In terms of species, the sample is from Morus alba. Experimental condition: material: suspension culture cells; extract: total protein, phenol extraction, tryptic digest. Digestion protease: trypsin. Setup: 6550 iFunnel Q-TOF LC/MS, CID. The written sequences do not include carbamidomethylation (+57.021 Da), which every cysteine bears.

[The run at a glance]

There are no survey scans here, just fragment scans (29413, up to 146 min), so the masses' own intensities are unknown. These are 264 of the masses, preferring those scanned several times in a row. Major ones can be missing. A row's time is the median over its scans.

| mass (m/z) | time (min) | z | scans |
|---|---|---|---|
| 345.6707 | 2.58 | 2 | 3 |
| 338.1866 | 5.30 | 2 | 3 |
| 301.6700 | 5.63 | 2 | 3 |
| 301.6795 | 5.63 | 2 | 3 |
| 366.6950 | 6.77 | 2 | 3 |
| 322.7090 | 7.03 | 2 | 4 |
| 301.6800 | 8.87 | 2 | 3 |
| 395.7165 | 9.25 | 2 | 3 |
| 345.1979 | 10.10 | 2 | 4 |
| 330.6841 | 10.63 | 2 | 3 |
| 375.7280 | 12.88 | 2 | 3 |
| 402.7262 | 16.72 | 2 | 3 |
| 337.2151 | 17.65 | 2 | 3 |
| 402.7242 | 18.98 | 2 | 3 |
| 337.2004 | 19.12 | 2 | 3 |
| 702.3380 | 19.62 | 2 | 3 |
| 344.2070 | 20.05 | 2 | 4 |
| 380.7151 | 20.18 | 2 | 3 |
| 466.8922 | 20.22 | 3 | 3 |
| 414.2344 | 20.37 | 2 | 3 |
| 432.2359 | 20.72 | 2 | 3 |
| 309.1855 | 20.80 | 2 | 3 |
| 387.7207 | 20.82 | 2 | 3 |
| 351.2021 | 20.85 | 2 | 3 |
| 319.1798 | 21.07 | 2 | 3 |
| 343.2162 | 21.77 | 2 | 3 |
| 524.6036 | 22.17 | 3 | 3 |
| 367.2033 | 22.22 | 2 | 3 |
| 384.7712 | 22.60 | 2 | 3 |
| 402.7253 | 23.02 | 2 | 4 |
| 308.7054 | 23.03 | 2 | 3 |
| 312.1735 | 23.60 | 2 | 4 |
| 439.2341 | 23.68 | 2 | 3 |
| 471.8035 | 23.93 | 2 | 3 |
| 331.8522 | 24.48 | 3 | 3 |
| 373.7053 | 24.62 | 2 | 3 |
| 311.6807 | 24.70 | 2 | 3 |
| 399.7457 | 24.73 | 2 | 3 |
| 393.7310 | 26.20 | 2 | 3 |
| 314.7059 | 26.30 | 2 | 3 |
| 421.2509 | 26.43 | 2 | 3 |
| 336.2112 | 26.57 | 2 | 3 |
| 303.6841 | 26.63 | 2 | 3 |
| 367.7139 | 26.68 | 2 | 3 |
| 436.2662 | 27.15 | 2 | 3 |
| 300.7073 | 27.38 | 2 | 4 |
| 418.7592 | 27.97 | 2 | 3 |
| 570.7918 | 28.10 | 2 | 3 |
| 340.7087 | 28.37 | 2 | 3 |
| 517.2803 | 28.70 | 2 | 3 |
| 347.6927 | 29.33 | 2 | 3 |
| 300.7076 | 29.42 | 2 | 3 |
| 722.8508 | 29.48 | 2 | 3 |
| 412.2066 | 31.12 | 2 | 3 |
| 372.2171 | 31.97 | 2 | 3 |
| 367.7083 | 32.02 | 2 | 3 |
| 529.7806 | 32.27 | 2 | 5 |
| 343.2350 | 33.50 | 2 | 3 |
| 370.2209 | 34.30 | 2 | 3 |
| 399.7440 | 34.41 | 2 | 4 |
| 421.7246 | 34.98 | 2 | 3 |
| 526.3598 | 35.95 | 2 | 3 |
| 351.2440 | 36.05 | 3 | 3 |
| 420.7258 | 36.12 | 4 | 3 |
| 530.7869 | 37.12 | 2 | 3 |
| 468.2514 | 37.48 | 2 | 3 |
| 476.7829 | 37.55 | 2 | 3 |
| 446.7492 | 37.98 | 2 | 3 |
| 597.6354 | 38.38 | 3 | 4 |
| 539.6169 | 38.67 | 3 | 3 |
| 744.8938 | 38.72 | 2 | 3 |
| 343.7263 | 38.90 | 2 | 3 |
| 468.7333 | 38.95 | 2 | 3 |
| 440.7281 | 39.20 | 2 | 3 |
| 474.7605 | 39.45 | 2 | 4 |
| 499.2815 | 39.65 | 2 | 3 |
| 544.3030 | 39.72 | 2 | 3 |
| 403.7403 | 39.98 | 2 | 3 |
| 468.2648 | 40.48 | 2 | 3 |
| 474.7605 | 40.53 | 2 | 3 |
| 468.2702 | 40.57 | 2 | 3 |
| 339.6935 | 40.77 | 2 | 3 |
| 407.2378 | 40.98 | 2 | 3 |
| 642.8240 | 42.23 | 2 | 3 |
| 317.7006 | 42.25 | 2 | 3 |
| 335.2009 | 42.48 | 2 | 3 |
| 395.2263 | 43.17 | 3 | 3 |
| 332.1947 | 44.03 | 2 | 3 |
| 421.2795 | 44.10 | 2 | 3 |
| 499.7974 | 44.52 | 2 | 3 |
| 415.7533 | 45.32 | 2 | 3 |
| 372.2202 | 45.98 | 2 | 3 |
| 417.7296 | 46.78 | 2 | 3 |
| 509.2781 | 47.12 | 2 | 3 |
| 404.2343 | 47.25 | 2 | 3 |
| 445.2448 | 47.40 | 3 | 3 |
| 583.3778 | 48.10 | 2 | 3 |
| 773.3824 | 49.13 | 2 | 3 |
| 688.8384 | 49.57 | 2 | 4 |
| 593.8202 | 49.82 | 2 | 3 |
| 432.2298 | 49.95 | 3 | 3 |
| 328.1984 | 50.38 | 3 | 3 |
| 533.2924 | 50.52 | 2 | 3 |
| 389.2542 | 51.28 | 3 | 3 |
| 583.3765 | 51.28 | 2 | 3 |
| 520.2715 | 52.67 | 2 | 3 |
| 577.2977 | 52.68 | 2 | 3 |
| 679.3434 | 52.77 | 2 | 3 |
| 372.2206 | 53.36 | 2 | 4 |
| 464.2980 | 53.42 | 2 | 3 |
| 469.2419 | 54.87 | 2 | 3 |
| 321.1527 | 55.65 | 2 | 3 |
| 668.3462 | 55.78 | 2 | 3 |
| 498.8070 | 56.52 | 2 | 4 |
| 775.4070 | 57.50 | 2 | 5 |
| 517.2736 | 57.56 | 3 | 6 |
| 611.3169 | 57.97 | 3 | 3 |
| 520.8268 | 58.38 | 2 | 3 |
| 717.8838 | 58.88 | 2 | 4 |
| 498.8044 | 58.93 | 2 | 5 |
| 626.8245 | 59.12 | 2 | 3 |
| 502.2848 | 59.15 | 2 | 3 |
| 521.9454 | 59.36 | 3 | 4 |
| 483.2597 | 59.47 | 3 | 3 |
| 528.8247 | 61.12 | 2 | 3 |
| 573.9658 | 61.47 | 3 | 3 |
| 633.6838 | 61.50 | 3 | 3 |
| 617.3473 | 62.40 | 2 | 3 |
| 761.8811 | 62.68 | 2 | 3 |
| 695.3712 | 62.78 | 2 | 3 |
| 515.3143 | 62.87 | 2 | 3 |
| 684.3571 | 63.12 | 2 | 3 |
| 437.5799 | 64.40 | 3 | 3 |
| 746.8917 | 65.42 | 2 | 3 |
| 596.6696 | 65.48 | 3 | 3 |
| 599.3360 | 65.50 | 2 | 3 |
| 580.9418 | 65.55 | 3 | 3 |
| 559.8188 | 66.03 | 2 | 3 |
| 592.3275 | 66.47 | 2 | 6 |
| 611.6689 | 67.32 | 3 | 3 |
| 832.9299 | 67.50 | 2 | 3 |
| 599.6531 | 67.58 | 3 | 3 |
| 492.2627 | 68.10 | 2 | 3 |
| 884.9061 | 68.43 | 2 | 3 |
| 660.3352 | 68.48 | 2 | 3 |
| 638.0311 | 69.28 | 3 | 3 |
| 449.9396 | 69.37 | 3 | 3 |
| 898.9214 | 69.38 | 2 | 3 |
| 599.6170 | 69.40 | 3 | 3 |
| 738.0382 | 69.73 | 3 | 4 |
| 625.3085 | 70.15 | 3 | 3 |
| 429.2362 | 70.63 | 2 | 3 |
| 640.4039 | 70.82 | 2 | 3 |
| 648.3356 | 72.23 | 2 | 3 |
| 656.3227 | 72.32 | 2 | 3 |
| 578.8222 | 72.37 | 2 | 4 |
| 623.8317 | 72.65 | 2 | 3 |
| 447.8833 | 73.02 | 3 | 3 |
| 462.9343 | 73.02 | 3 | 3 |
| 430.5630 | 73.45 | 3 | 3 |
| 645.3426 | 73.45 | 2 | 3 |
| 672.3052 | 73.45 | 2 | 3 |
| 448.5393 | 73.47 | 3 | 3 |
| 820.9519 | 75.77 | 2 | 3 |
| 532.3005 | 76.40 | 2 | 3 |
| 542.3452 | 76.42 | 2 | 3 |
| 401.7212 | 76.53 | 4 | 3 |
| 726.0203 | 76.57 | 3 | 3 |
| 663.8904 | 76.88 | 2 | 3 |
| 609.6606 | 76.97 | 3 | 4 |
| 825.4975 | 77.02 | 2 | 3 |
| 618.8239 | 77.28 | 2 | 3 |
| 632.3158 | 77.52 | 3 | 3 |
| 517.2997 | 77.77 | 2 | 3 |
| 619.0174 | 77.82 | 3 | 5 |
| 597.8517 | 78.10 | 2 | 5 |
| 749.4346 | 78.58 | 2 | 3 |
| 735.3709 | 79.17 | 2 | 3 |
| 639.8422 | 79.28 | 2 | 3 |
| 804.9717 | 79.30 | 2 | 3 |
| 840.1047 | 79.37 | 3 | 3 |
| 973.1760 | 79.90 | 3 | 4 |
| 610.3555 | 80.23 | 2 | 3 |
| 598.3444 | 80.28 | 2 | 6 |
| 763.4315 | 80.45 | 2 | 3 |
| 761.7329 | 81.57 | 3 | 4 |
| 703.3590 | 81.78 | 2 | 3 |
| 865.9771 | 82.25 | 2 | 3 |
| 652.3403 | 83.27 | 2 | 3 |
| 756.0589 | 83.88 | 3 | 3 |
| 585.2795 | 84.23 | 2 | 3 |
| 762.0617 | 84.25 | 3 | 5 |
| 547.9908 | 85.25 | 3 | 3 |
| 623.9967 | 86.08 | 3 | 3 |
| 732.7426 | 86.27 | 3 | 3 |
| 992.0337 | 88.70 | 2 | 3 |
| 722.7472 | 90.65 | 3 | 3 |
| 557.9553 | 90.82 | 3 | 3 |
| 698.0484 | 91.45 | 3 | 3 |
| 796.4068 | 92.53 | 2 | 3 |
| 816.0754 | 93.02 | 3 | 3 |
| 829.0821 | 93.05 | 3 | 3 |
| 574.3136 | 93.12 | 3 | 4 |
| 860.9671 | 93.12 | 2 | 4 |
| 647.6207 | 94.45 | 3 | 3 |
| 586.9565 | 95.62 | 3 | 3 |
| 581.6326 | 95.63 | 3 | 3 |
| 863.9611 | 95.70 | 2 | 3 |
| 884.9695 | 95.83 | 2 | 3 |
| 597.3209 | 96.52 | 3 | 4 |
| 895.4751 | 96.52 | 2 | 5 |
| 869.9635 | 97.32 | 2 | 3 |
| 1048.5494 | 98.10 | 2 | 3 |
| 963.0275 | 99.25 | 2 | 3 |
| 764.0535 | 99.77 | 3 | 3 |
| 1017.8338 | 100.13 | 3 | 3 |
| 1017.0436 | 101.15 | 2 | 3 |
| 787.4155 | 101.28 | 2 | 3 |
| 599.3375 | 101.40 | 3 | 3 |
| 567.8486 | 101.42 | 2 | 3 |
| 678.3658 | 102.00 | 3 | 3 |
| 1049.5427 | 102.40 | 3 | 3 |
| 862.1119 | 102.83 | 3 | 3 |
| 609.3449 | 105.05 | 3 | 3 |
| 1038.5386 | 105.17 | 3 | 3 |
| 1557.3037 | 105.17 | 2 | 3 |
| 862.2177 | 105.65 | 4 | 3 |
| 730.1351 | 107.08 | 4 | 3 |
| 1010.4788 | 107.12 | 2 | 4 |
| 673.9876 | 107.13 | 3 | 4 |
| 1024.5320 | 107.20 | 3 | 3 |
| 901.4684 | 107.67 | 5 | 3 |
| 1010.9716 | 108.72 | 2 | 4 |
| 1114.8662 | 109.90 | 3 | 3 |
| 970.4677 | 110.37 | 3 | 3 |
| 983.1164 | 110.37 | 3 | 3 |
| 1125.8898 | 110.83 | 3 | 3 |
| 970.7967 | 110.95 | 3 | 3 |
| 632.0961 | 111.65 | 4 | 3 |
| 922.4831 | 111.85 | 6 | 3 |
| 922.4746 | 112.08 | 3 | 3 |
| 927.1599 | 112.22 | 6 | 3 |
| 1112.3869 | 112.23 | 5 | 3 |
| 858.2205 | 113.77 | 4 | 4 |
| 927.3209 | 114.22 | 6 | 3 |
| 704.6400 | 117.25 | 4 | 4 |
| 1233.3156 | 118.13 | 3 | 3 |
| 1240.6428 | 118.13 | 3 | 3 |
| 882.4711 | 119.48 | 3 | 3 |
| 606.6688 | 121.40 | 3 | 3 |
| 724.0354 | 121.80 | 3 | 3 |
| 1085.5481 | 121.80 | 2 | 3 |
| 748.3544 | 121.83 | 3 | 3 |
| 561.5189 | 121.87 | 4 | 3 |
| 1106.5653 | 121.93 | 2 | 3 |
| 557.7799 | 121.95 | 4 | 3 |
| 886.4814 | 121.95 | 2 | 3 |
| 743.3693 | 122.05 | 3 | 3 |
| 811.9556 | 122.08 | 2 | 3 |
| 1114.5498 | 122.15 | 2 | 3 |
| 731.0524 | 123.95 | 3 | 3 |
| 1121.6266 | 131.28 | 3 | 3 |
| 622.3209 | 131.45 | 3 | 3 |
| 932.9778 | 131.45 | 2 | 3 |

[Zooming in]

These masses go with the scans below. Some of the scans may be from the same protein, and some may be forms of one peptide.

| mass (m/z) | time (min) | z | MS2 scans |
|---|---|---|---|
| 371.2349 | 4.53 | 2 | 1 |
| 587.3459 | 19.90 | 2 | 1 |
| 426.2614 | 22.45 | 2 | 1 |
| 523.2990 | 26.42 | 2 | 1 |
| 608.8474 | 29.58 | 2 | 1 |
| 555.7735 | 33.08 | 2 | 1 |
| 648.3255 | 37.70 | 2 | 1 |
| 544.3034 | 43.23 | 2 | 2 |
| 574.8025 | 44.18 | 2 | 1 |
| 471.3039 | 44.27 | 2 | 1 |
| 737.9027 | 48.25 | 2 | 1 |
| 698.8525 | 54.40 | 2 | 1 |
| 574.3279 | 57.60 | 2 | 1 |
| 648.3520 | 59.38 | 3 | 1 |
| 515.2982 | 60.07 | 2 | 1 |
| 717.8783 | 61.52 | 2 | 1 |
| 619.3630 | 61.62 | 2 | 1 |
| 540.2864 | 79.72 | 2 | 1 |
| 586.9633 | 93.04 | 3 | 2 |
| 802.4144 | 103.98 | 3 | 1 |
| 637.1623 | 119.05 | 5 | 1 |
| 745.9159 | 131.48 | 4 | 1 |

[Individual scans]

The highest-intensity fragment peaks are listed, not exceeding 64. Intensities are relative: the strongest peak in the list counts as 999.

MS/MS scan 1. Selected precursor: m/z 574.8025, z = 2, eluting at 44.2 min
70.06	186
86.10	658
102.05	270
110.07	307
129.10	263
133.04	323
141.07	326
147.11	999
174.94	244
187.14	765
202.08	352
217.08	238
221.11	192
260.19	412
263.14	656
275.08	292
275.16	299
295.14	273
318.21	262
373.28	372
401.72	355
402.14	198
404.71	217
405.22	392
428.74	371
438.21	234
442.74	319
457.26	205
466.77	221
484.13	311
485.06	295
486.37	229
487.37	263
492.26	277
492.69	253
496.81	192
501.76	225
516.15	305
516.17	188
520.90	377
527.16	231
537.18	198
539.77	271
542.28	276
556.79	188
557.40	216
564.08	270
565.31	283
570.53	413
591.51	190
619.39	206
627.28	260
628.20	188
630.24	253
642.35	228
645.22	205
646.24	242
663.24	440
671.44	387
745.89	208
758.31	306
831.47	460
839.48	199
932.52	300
Sequence: ESTCNALLLK (99%)
From: phosphopyruvate hydratase (L484_022084, W9SDX6, Morus notabilis)
Fragment annotation:
m/z 147.11: y(1)
m/z 86.10: immonium L/I
m/z 831.47: y(7)
m/z 663.24: b(6)
m/z 260.19: y(2)
m/z 671.44: y(6)
m/z 373.28: y(3)
m/z 133.04: immonium C(cam)
m/z 758.31: b(7)-H2O
m/z 932.52: y(8)
m/z 102.05: a(1)
m/z 129.10: y(1)-H2O
m/z 217.08: b(2)
m/z 486.37: y(4)
m/z 501.76: y(9)-NH3²⁺
m/z 466.77: y(8)²⁺
m/z 557.40: y(5)
m/z 645.22: b(6)-H2O

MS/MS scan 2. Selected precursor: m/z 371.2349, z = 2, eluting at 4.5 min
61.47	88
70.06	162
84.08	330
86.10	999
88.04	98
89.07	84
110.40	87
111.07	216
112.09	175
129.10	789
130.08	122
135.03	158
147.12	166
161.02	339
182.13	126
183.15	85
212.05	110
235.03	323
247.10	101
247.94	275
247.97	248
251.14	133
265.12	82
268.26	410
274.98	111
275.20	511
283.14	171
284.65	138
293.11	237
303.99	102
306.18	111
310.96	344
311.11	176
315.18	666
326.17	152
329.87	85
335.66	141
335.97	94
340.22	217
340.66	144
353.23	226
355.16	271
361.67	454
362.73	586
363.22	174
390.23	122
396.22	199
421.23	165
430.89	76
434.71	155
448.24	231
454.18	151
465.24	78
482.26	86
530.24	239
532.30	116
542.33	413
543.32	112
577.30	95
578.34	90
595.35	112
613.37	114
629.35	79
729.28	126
Sequence: KAPNAIK (70%)
From: 60S ribosomal protein L31 (L484_005476, W9QLF2, Morus notabilis), if the peptide is right
Fragment annotation:
m/z 86.10: immonium L/I
m/z 129.10: y(1)-H2O
m/z 362.73: parent-NH3²⁺
m/z 542.33: y(5)
m/z 84.08: immonium K-NH3
m/z 396.22: internal PNAI
m/z 70.06: immonium P
m/z 182.13: b(2)-H2O
m/z 130.08: y(1)-NH3
m/z 613.37: y(6)
m/z 595.35: b(6)
m/z 578.34: b(6)-NH3
m/z 482.26: b(5)

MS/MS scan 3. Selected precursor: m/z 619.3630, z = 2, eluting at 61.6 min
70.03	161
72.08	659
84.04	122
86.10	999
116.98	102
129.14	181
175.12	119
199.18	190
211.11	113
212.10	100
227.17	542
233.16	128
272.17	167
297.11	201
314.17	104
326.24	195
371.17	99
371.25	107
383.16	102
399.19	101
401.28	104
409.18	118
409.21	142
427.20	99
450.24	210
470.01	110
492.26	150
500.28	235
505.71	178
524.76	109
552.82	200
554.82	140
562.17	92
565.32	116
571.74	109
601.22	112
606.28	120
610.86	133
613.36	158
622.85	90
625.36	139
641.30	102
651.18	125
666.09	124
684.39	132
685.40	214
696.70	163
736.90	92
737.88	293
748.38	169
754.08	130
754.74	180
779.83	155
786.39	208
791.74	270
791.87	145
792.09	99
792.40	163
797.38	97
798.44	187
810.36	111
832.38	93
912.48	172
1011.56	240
Sequence: LLVNNAIEVPR (90%)
From: Beta-D-xylosidase 1 (L484_007739, W9R6G8, Morus notabilis)
Fragment annotation:
m/z 86.10: immonium L/I
m/z 72.08: immonium V
m/z 227.17: b(2)
m/z 1011.56: y(9)
m/z 500.28: y(4)
m/z 326.24: b(3)
m/z 199.18: a(2)
m/z 798.44: y(7)
m/z 912.48: y(8)
m/z 272.17: y(2)
m/z 613.36: y(5)
m/z 625.36: b(6)
m/z 610.86: parent-NH3²⁺
m/z 684.39: y(6)
m/z 175.12: y(1)
m/z 371.25: y(3)
m/z 314.17: internal AIE

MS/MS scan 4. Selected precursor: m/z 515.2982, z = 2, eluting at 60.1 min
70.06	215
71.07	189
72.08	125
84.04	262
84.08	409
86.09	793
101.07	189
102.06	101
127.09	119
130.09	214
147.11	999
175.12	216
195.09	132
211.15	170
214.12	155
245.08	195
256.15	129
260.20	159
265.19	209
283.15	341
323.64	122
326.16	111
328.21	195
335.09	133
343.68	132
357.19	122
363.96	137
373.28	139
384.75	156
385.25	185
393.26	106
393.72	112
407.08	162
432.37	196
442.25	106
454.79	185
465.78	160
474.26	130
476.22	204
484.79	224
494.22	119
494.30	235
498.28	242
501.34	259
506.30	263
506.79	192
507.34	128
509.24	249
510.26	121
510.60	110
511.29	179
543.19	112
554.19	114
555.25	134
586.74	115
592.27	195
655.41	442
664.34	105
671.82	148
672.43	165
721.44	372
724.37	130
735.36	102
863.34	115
Sequence: EDIK[+43.0058]QLLK (90%)
From: L-ascorbate peroxidase (L484_013363, W9QYX9, Morus notabilis)
Fragment annotation:
m/z 147.11: y(1)
m/z 86.09: immonium L/I
m/z 655.41: y(5)-NH3
m/z 84.08: immonium K-NH3
m/z 506.30: parent-H2O²⁺
m/z 84.04: immonium E-H2O
m/z 501.34: y(4)
m/z 130.09: y(1)-NH3
m/z 245.08: b(2)
m/z 328.21: y(5)-NH3²⁺
m/z 506.79: parent-NH3²⁺
m/z 101.07: immonium Q
m/z 672.43: y(5)
m/z 260.20: y(2)
m/z 384.75: y(6)-NH3²⁺
m/z 373.28: y(3)
m/z 393.26: y(6)²⁺
m/z 102.06: a(1)

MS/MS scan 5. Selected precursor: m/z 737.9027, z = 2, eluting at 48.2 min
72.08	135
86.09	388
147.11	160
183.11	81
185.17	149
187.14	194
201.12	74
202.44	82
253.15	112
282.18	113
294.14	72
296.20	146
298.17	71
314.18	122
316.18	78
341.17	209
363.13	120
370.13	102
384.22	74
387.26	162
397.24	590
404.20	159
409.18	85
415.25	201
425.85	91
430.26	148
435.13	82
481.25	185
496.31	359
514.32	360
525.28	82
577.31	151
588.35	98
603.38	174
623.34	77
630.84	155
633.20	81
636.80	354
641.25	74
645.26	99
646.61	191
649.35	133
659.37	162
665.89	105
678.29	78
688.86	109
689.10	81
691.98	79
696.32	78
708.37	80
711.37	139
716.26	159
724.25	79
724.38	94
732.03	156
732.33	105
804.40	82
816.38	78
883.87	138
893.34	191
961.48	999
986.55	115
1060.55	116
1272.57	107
Sequence: ITTVVPATDESITK (90%)
From: Acetolactate synthase small subunit (L484_020364, W9RQN9, Morus notabilis)
Fragment annotation:
m/z 961.48: y(9)
m/z 397.24: b(4)-H2O
m/z 86.09: immonium L/I
m/z 514.32: b(5)
m/z 496.31: b(5)-H2O
m/z 415.25: b(4)
m/z 187.14: a(2)
m/z 481.25: y(9)²⁺
m/z 387.26: a(4)
m/z 147.11: y(1)
m/z 630.84: y(12)²⁺
m/z 577.31: y(5)
m/z 430.26: y(4)-H2O
m/z 72.08: immonium V
m/z 1060.55: y(10)
m/z 183.11: internal TV-H2O
m/z 316.18: b(3)
m/z 201.12: internal TV
m/z 298.17: b(3)-H2O

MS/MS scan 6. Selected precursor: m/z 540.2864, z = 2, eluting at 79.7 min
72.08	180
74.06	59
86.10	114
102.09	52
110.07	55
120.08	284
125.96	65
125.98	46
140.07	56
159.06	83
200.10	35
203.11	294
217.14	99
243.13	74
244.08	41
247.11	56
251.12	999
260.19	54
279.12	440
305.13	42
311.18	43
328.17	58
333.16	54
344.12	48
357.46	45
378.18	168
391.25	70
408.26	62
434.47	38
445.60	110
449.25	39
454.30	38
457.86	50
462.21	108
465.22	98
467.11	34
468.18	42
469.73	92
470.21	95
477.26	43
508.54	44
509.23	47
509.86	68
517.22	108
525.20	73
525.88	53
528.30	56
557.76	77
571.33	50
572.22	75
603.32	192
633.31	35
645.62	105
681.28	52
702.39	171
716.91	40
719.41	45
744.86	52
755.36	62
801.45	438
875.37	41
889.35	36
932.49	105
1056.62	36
Sequence: FMVVPDMLK (99%)
From: Small nuclear ribonucleoprotein Sm D3 (L484_019213, W9R1C6, Morus notabilis)
Fragment annotation:
m/z 251.12: a(2)
m/z 279.12: b(2)
m/z 801.45: y(7)
m/z 120.08: immonium F
m/z 603.32: y(5)
m/z 72.08: immonium V
m/z 702.39: y(6)
m/z 378.18: b(3)
m/z 86.10: immonium L/I
m/z 932.49: y(8)
m/z 260.19: y(2)
m/z 477.26: b(4)

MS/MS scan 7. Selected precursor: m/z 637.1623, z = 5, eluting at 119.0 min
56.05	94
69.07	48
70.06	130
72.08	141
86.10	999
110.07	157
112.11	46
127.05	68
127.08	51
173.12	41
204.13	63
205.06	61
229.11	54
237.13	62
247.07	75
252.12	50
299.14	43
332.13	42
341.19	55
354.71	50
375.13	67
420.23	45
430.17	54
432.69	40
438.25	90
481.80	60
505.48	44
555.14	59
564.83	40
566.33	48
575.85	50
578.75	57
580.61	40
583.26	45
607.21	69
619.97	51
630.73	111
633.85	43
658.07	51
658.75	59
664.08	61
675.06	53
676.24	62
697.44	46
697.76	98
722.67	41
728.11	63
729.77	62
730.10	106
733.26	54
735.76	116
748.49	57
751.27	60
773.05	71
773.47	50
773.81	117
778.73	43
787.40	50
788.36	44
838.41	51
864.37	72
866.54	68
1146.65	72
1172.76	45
Sequence: AAM[+15.9949]GTMDGIIDTVSAVHPLLPLIGLLKPHGK (70%) / AAMGTM[+15.9949]DGIIDTVSAVHPLLPLIGLLKPHGK (20%)
From: mannitol dehydrogenase (L484_002334, W9R066, Morus notabilis)
Fragment annotation (first sequence):
m/z 86.10: immonium L/I
m/z 110.07: immonium H
m/z 72.08: immonium V
m/z 70.06: immonium P
m/z 773.81: y(22)³⁺ iso1
m/z 735.76: y(21)³⁺
m/z 630.73: y(18)³⁺
m/z 438.25: y(4)
m/z 247.07: internal MD
m/z 864.37: b(9)
m/z 676.24: b(7)-H2O
m/z 205.06: internal M[+15.9949]G
m/z 481.80: y(9)²⁺
m/z 751.27: b(8)
m/z 748.49: y(14)²⁺
m/z 341.19: y(3)
m/z 733.26: b(8)-H2O
m/z 430.17: b(5)-H2O
m/z 773.47: y(22)³⁺
m/z 566.33: y(5)
m/z 697.44: y(20)³⁺
m/z 1172.76: y(11)

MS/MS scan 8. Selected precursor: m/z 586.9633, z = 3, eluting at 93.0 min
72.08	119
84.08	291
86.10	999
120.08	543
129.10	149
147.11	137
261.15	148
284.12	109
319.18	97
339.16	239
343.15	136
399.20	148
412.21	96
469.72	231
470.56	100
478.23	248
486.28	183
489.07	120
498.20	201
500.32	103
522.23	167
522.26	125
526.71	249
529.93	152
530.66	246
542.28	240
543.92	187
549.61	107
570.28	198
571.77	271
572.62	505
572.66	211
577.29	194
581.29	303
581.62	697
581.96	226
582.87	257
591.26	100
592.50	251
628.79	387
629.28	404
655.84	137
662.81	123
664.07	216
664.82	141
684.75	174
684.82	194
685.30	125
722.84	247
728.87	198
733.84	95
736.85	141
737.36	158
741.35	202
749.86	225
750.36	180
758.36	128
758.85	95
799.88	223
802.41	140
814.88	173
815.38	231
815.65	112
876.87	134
Sequence: unassigned

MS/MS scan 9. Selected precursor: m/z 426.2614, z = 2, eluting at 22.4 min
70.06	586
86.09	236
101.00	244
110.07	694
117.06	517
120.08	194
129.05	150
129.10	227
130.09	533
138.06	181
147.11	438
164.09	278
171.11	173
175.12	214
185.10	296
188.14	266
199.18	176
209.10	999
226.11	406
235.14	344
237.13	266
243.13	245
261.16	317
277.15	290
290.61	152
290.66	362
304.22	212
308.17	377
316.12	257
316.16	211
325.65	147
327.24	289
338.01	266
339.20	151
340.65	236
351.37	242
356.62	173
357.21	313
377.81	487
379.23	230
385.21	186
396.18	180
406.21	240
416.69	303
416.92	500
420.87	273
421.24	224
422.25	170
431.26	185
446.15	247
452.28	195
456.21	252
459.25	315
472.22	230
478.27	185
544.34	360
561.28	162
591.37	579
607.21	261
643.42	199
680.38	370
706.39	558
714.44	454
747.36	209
Sequence: HAVLGLNK (99%)
From: Xanthoxin dehydrogenase (L484_008603, W9RU72, Morus notabilis)
Fragment annotation:
m/z 209.10: b(2)
m/z 110.07: immonium H
m/z 591.37: b(6)
m/z 130.09: y(1)-NH3
m/z 714.44: y(7)
m/z 147.11: y(1)
m/z 308.17: b(3)
m/z 544.34: y(5)
m/z 261.16: y(2)
m/z 357.21: y(3)-NH3
m/z 86.09: immonium L/I
m/z 129.10: y(1)-H2O
m/z 643.42: y(6)
m/z 478.27: b(5)
m/z 431.26: y(4)

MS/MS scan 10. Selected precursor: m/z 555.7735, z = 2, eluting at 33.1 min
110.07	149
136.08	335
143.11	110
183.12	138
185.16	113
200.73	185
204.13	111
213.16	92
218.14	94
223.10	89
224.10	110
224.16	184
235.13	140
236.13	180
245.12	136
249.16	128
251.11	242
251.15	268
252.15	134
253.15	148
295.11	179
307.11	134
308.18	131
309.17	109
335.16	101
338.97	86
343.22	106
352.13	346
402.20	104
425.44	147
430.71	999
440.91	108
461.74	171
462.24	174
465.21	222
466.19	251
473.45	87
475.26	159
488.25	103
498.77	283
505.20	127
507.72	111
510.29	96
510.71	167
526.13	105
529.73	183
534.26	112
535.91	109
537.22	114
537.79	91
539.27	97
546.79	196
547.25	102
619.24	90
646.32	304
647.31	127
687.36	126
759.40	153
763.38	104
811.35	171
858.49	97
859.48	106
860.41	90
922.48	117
Sequence: GMYLGNSVNR (50%)
From: phosphopyruvate hydratase (L484_022084, W9SDX6, Morus notabilis), if the peptide is right
Fragment annotation:
m/z 352.13: b(3)
m/z 136.08: immonium Y
m/z 646.32: y(6)
m/z 465.21: b(4)
m/z 461.74: y(8)²⁺
m/z 475.26: y(4)
m/z 759.40: y(7)
m/z 922.48: y(8)
m/z 547.25: parent-NH3²⁺

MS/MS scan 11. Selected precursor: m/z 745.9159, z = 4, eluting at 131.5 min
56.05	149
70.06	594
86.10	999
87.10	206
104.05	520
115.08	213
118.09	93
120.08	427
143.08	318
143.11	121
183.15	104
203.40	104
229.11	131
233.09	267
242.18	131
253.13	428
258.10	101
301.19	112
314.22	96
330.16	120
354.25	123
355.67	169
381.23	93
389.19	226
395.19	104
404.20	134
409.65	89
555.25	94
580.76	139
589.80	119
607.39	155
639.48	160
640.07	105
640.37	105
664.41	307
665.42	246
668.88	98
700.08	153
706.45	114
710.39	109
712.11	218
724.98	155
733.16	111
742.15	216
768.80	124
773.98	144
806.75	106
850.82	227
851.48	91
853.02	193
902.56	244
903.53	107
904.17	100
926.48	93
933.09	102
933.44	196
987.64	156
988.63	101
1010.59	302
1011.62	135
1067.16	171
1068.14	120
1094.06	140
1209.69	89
Sequence: AAMGTMDGIIDTVSAVHPLLPLIGLLKPH (90%)
From: mannitol dehydrogenase (L484_002334, W9R066, Morus notabilis)
Fragment annotation:
m/z 86.10: immonium L/I
m/z 70.06: immonium P
m/z 104.05: immonium M
m/z 253.13: y(2)
m/z 143.08: b(2)
m/z 664.41: y(6)
m/z 1010.59: y(19)²⁺
m/z 233.09: internal TM
m/z 902.56: y(17)²⁺
m/z 115.08: a(2)
m/z 87.10: immonium L/I iso1
m/z 853.02: y(16)²⁺
m/z 1067.16: y(20)²⁺
m/z 987.64: y(9)
m/z 607.39: y(5)
m/z 773.98: y(14)²⁺
m/z 242.18: internal LK
m/z 330.16: internal IDT
m/z 710.39: y(27)⁴⁺
m/z 381.23: y(3)
m/z 1209.69: y(23)²⁺

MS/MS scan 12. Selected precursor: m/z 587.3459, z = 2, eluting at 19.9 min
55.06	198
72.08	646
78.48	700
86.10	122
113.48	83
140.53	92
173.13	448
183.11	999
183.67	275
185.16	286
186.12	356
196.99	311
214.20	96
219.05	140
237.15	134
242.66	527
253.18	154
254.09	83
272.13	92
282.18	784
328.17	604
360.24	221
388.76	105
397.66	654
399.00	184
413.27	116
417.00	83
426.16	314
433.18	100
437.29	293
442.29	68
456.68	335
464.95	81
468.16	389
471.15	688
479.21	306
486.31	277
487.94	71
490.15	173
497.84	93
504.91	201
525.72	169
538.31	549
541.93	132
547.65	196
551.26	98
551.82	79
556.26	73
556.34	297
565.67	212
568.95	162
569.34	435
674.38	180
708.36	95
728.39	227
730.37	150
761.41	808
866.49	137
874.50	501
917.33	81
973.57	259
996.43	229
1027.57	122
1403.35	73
Sequence: VTVISTSPNKK (99%)
From: mannitol dehydrogenase (L484_002334, W9R066, Morus notabilis)
Fragment annotation:
m/z 183.11: b(2)-H2O
m/z 761.41: y(7)
m/z 282.18: b(3)-H2O
m/z 72.08: immonium V
m/z 874.50: y(8)
m/z 173.13: a(2)
m/z 486.31: y(4)
m/z 973.57: y(9)
m/z 674.38: y(6)
m/z 1027.57: b(10)
m/z 86.10: immonium L/I
m/z 413.27: b(4)

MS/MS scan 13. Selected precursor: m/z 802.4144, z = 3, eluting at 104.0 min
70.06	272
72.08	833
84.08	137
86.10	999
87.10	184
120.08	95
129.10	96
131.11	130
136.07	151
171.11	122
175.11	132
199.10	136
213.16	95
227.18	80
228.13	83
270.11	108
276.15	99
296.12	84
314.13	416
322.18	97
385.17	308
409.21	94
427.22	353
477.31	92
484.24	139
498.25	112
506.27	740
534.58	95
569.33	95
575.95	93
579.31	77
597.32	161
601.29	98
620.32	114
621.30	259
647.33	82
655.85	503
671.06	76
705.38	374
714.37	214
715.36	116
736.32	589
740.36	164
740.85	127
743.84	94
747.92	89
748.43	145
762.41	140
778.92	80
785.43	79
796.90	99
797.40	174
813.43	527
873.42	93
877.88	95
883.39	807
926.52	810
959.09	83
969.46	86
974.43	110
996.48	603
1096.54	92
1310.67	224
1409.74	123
Sequence: KDEDLLVLPTDAVLFDDPSFR (99%)
From: L-ascorbate peroxidase (L484_013363, W9QYX9, Morus notabilis)
Fragment annotation:
m/z 86.10: immonium L/I
m/z 72.08: immonium V
m/z 926.52: b(8)
m/z 883.39: y(7)
m/z 506.27: y(4)
m/z 996.48: y(8)
m/z 736.32: y(6)
m/z 813.43: b(7)
m/z 655.85: b(12)²⁺
m/z 314.13: internal PTD
m/z 705.38: b(13)²⁺
m/z 427.22: internal LPTD
m/z 385.17: internal PTDA
m/z 70.06: immonium P
m/z 621.30: y(5)
m/z 1310.67: b(12)
m/z 714.37: b(6)
m/z 87.10: immonium L/I iso1
m/z 797.40: y(14)²⁺ iso1
m/z 740.36: y(13)²⁺
m/z 484.24: internal PTDAV
m/z 1409.74: b(13)
m/z 171.11: internal AV
m/z 620.32: b(11)²⁺
m/z 796.90: y(14)²⁺
m/z 601.29: b(5)
m/z 322.18: y(2)
m/z 120.08: immonium F
m/z 296.12: internal PTD-H2O
m/z 647.33: b(12)-NH3²⁺

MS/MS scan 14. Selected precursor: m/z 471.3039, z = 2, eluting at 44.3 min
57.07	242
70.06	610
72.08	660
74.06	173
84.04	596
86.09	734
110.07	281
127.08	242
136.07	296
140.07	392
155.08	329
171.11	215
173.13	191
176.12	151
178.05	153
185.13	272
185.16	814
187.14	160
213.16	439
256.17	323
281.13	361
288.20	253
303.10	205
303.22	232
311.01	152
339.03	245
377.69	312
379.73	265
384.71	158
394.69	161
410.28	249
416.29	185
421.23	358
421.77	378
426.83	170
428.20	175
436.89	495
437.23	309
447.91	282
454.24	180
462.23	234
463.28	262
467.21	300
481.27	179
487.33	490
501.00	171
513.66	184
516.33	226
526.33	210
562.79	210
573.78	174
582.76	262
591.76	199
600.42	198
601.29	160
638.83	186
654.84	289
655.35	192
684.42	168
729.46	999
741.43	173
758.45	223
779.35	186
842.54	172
Sequence: VIERRLR (40%)
From: DNA-directed RNA polymerase II subunit (L484_027454, W9RXZ5, Morus notabilis), if the peptide is right
Fragment annotation:
m/z 729.46: y(5)
m/z 185.16: a(2)
m/z 86.09: immonium L/I
m/z 72.08: immonium V
m/z 84.04: immonium E-H2O
m/z 213.16: b(2)
m/z 421.77: y(6)²⁺
m/z 288.20: y(2)
m/z 600.42: y(4)
m/z 481.27: b(4)-NH3
m/z 842.54: y(6)

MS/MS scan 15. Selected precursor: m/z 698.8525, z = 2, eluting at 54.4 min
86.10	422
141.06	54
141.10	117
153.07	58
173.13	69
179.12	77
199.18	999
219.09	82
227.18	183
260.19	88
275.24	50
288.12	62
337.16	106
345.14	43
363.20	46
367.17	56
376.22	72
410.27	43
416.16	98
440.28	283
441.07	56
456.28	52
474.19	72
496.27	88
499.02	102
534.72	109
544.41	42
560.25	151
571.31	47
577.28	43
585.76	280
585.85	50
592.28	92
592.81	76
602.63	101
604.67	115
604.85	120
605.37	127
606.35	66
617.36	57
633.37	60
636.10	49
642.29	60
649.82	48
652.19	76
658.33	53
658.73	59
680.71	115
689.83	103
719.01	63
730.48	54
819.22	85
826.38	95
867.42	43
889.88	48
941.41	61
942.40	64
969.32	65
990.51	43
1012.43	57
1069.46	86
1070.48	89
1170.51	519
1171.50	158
Sequence: IITGADSFGCDLK (90%)
From: DNA-damage-repair/toleration protein (L484_006170, W9QKH1, Morus notabilis)
Fragment annotation:
m/z 199.18: a(2)
m/z 1170.51: y(11)
m/z 86.10: immonium L/I
m/z 585.76: y(11)²⁺
m/z 227.18: b(2)
m/z 689.83: parent-H2O²⁺
m/z 826.38: y(7)
m/z 592.28: y(5)
m/z 260.19: y(2)
m/z 1069.46: y(10)
m/z 941.41: y(8)
m/z 1012.43: y(9)
m/z 658.33: b(7)
m/z 456.28: b(5)
m/z 571.31: b(6)
m/z 345.14: internal TGAD

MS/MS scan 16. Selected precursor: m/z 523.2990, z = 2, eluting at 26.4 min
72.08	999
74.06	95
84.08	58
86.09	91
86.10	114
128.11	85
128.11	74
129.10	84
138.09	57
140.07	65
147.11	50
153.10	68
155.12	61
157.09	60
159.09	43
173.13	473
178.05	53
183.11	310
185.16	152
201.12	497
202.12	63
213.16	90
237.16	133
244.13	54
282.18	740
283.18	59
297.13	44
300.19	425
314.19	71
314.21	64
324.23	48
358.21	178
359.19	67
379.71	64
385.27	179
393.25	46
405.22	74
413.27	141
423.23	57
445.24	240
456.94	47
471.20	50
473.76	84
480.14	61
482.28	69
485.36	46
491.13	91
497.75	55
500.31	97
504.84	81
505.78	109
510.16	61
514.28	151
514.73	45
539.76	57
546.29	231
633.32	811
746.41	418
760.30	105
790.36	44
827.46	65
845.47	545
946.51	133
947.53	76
Compared with scan 12, the neutral mass is about 128.09 Da lighter. The peaks in common include that scan's b(4). Moved by the same mass: that scan's y(4) to 358.21 (y(3) here), y(6) to 546.29 (y(5) here), y(7) to 633.32 (y(6) here), y(8) to 746.41 (y(7) here), y(9) to 845.47 (y(8) here).
Sequence: VTVISTSPNK (99%)
From: mannitol dehydrogenase (L484_002334, W9R066, Morus notabilis)
Fragment annotation:
m/z 72.08: immonium V
m/z 633.32: y(6)
m/z 282.18: b(3)-H2O
m/z 845.47: y(8)
m/z 201.12: b(2)
m/z 173.13: a(2)
m/z 300.19: b(3)
m/z 746.41: y(7)
m/z 445.24: y(4)
m/z 546.29: y(5)
m/z 358.21: y(3)
m/z 185.16: internal VI-CO
m/z 514.28: parent-H2O²⁺
m/z 413.27: b(4)
m/z 946.51: y(9)
m/z 86.10: immonium L/I
m/z 500.31: b(5)
m/z 74.06: immonium T
m/z 213.16: internal VI
m/z 473.76: y(9)²⁺
m/z 129.10: y(1)-H2O
m/z 827.46: y(8)-H2O
m/z 314.21: internal TVI
m/z 423.23: y(8)²⁺
m/z 244.13: y(2)-NH3
m/z 147.11: y(1)

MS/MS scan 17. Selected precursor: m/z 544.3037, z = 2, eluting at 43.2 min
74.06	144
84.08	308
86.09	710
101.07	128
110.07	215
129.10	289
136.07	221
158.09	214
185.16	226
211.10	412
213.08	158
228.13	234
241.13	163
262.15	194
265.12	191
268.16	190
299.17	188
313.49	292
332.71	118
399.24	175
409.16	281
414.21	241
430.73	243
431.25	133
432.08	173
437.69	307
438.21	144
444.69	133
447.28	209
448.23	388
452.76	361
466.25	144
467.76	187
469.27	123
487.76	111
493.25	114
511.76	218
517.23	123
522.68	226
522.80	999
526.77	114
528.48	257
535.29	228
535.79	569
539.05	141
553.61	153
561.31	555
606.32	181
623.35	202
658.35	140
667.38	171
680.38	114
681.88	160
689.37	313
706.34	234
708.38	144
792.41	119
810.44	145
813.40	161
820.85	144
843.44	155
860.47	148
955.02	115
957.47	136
Sequence: LNK[+43.0058]QIWSR (90%)
From: 60S ribosomal protein L31 (L484_005476, W9QLF2, Morus notabilis)
Fragment annotation:
m/z 86.09: immonium L/I
m/z 535.79: parent-NH3²⁺
m/z 561.31: y(4)
m/z 211.10: b(2)-NH3
m/z 448.23: y(3)
m/z 689.37: y(5)
m/z 228.13: b(2)
m/z 535.29: parent-H2O²⁺
m/z 623.35: b(5)-NH3
m/z 399.24: b(3)
m/z 843.44: y(6)-NH3
m/z 860.47: y(6)
m/z 487.76: y(7)²⁺

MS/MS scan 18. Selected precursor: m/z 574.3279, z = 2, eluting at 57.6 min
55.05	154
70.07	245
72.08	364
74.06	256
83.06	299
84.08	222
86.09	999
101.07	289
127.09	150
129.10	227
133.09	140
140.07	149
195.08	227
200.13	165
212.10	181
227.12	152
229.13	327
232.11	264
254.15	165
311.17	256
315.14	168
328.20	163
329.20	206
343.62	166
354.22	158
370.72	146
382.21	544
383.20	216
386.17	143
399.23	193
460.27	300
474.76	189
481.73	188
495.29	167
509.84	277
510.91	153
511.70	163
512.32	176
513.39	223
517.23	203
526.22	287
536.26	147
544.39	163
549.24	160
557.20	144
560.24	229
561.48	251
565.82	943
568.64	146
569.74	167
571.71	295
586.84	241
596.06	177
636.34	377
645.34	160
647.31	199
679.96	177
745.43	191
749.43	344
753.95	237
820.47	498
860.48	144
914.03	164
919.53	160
Sequence: unidentified

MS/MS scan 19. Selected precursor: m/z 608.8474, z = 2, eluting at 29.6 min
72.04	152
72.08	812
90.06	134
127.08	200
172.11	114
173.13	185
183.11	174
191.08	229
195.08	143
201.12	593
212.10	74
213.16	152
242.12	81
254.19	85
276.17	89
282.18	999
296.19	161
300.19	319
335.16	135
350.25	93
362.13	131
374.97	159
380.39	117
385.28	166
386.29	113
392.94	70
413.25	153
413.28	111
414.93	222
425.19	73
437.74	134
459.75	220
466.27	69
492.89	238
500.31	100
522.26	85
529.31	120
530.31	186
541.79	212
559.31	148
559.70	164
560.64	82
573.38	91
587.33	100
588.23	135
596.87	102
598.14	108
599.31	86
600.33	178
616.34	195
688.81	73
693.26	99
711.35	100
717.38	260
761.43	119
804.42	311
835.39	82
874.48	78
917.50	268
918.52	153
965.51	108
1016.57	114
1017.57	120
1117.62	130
Sequence: VTVISTSPNKK[+43.0058] (50%) / VTVISTSPNK[+43.0058]K (40%)
From: mannitol dehydrogenase (L484_002334, W9R066, Morus notabilis)
Fragment annotation (first sequence):
m/z 282.18: b(3)-H2O
m/z 72.08: immonium V
m/z 201.12: b(2)
m/z 300.19: b(3)
m/z 804.42: y(7)
m/z 917.50: y(8)
m/z 717.38: y(6)
m/z 616.34: y(5)
m/z 173.13: a(2)
m/z 600.33: parent-NH3²⁺
m/z 183.11: b(2)-H2O
m/z 213.16: internal VI
m/z 559.31: y(10)²⁺
m/z 1117.62: y(10)
m/z 1017.57: y(9) iso1
m/z 529.31: y(4)
m/z 1016.57: y(9)
m/z 500.31: b(5)
m/z 599.31: y(5)-NH3
m/z 212.10: internal PN

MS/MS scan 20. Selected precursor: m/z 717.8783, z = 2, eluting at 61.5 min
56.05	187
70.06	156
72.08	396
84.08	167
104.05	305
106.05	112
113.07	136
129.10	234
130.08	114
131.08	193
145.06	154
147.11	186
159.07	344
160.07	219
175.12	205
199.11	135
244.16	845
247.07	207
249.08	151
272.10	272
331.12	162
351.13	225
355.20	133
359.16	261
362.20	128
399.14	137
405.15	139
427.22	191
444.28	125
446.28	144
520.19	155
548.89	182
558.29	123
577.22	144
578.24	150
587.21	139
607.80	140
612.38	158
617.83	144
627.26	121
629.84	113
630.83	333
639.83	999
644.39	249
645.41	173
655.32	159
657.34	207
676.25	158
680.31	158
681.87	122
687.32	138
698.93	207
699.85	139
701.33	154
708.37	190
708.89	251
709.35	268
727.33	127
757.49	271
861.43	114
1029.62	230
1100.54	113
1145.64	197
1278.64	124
Sequence: GVPTVEVDLYTNK (90%)
From: phosphopyruvate hydratase (L484_022084, W9SDX6, Morus notabilis)
Fragment annotation:
m/z 639.83: y(11)²⁺
m/z 72.08: immonium V
m/z 630.83: y(11)-H2O²⁺
m/z 709.35: parent-NH3²⁺
m/z 129.10: a(2)
m/z 427.22: internal PTVE
m/z 147.11: y(1)
m/z 70.06: immonium P
m/z 355.20: b(4)
m/z 1278.64: y(11)

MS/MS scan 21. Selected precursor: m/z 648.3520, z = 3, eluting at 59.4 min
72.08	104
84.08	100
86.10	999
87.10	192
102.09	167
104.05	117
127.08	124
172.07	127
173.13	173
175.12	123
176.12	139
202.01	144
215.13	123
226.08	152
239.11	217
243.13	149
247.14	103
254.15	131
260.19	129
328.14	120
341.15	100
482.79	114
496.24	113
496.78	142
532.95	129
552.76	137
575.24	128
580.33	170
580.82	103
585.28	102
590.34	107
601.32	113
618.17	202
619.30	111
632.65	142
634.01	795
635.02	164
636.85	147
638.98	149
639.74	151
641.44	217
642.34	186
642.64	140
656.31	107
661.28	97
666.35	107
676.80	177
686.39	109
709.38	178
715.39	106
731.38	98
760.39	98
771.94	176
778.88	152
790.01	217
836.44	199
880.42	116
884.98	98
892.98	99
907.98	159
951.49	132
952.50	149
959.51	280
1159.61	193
Sequence: no reliable match

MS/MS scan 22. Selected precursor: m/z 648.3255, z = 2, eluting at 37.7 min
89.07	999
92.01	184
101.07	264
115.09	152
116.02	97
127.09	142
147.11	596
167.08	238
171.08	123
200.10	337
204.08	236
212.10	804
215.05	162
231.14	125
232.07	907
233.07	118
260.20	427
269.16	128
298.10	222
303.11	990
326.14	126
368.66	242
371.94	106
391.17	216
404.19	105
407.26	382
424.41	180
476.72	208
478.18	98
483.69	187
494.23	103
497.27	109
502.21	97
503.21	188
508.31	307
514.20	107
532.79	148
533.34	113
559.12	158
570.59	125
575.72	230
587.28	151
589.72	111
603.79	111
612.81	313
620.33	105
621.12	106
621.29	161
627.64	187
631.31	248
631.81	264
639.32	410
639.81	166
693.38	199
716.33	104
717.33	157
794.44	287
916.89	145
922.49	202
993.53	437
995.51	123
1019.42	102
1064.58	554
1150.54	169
Sequence: unknown

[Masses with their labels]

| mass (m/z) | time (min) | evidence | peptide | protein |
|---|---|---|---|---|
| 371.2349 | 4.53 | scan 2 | KAPNAIK (uncertain) | 60S ribosomal protein L31 (W9QLF2), if the peptide is right |
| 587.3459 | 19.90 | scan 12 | VTVISTSPNKK | mannitol dehydrogenase (W9R066) |
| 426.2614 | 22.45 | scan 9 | HAVLGLNK | Xanthoxin dehydrogenase (W9RU72) |
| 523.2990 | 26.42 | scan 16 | VTVISTSPNK | mannitol dehydrogenase (W9R066) |
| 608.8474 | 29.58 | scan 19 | VTVISTSPNKK[+43.0058] (site uncertain) | mannitol dehydrogenase (W9R066) |
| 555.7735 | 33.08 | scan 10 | GMYLGNSVNR (uncertain) | phosphopyruvate hydratase (W9SDX6), if the peptide is right |
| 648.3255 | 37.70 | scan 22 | unknown | - |
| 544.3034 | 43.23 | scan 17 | LNK[+43.0058]QIWSR | 60S ribosomal protein L31 (W9QLF2) |
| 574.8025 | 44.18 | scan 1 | ESTCNALLLK | phosphopyruvate hydratase (W9SDX6) |
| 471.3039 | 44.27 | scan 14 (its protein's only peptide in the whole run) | VIERRLR (only a guess) | DNA-directed RNA polymerase II subunit (W9RXZ5), if the peptide is right (rests on one peptide) |
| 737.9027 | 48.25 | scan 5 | ITTVVPATDESITK | Acetolactate synthase small subunit (W9RQN9) |
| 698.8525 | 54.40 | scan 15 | IITGADSFGCDLK | DNA-damage-repair/toleration protein (W9QKH1) |
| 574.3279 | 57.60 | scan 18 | unknown | - |
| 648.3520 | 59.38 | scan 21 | unknown | - |
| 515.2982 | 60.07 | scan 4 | EDIK[+43.0058]QLLK | L-ascorbate peroxidase (W9QYX9) |
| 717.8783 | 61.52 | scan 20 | GVPTVEVDLYTNK | phosphopyruvate hydratase (W9SDX6) |
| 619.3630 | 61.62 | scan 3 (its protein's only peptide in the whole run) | LLVNNAIEVPR | Beta-D-xylosidase 1 (W9R6G8) (rests on one peptide) |
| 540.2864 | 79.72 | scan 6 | FMVVPDMLK | Small nuclear ribonucleoprotein Sm D3 (W9R1C6) |
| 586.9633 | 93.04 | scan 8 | unknown | - |
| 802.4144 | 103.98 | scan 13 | KDEDLLVLPTDAVLFDDPSFR | L-ascorbate peroxidase (W9QYX9) |
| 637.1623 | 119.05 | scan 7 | AAM[+15.9949]GTMDGIIDTVSAVHPLLPLIGLLKPHGK (site uncertain) | mannitol dehydrogenase (W9R066) |
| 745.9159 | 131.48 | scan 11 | AAMGTMDGIIDTVSAVHPLLPLIGLLKPH | mannitol dehydrogenase (W9R066) |

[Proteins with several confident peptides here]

- Scans 1 and 20: 2 peptides of phosphopyruvate hydratase (L484_022084, W9SDX6, Morus notabilis). These scans cover residues 60-72 and 382-391 of its 478 residues. Scan 10 may belong here too.
- Scans 4 and 13: 2 peptides of L-ascorbate peroxidase (L484_013363, W9QYX9, Morus notabilis). These scans cover residues 89-96 and 290-310 of its 420 residues.
- Scans 7, 11, 12, 16 and 19: 4 peptides of mannitol dehydrogenase (L484_002334, W9R066, Morus notabilis). These scans cover residues 210-220 and 243-273 of its 364 residues.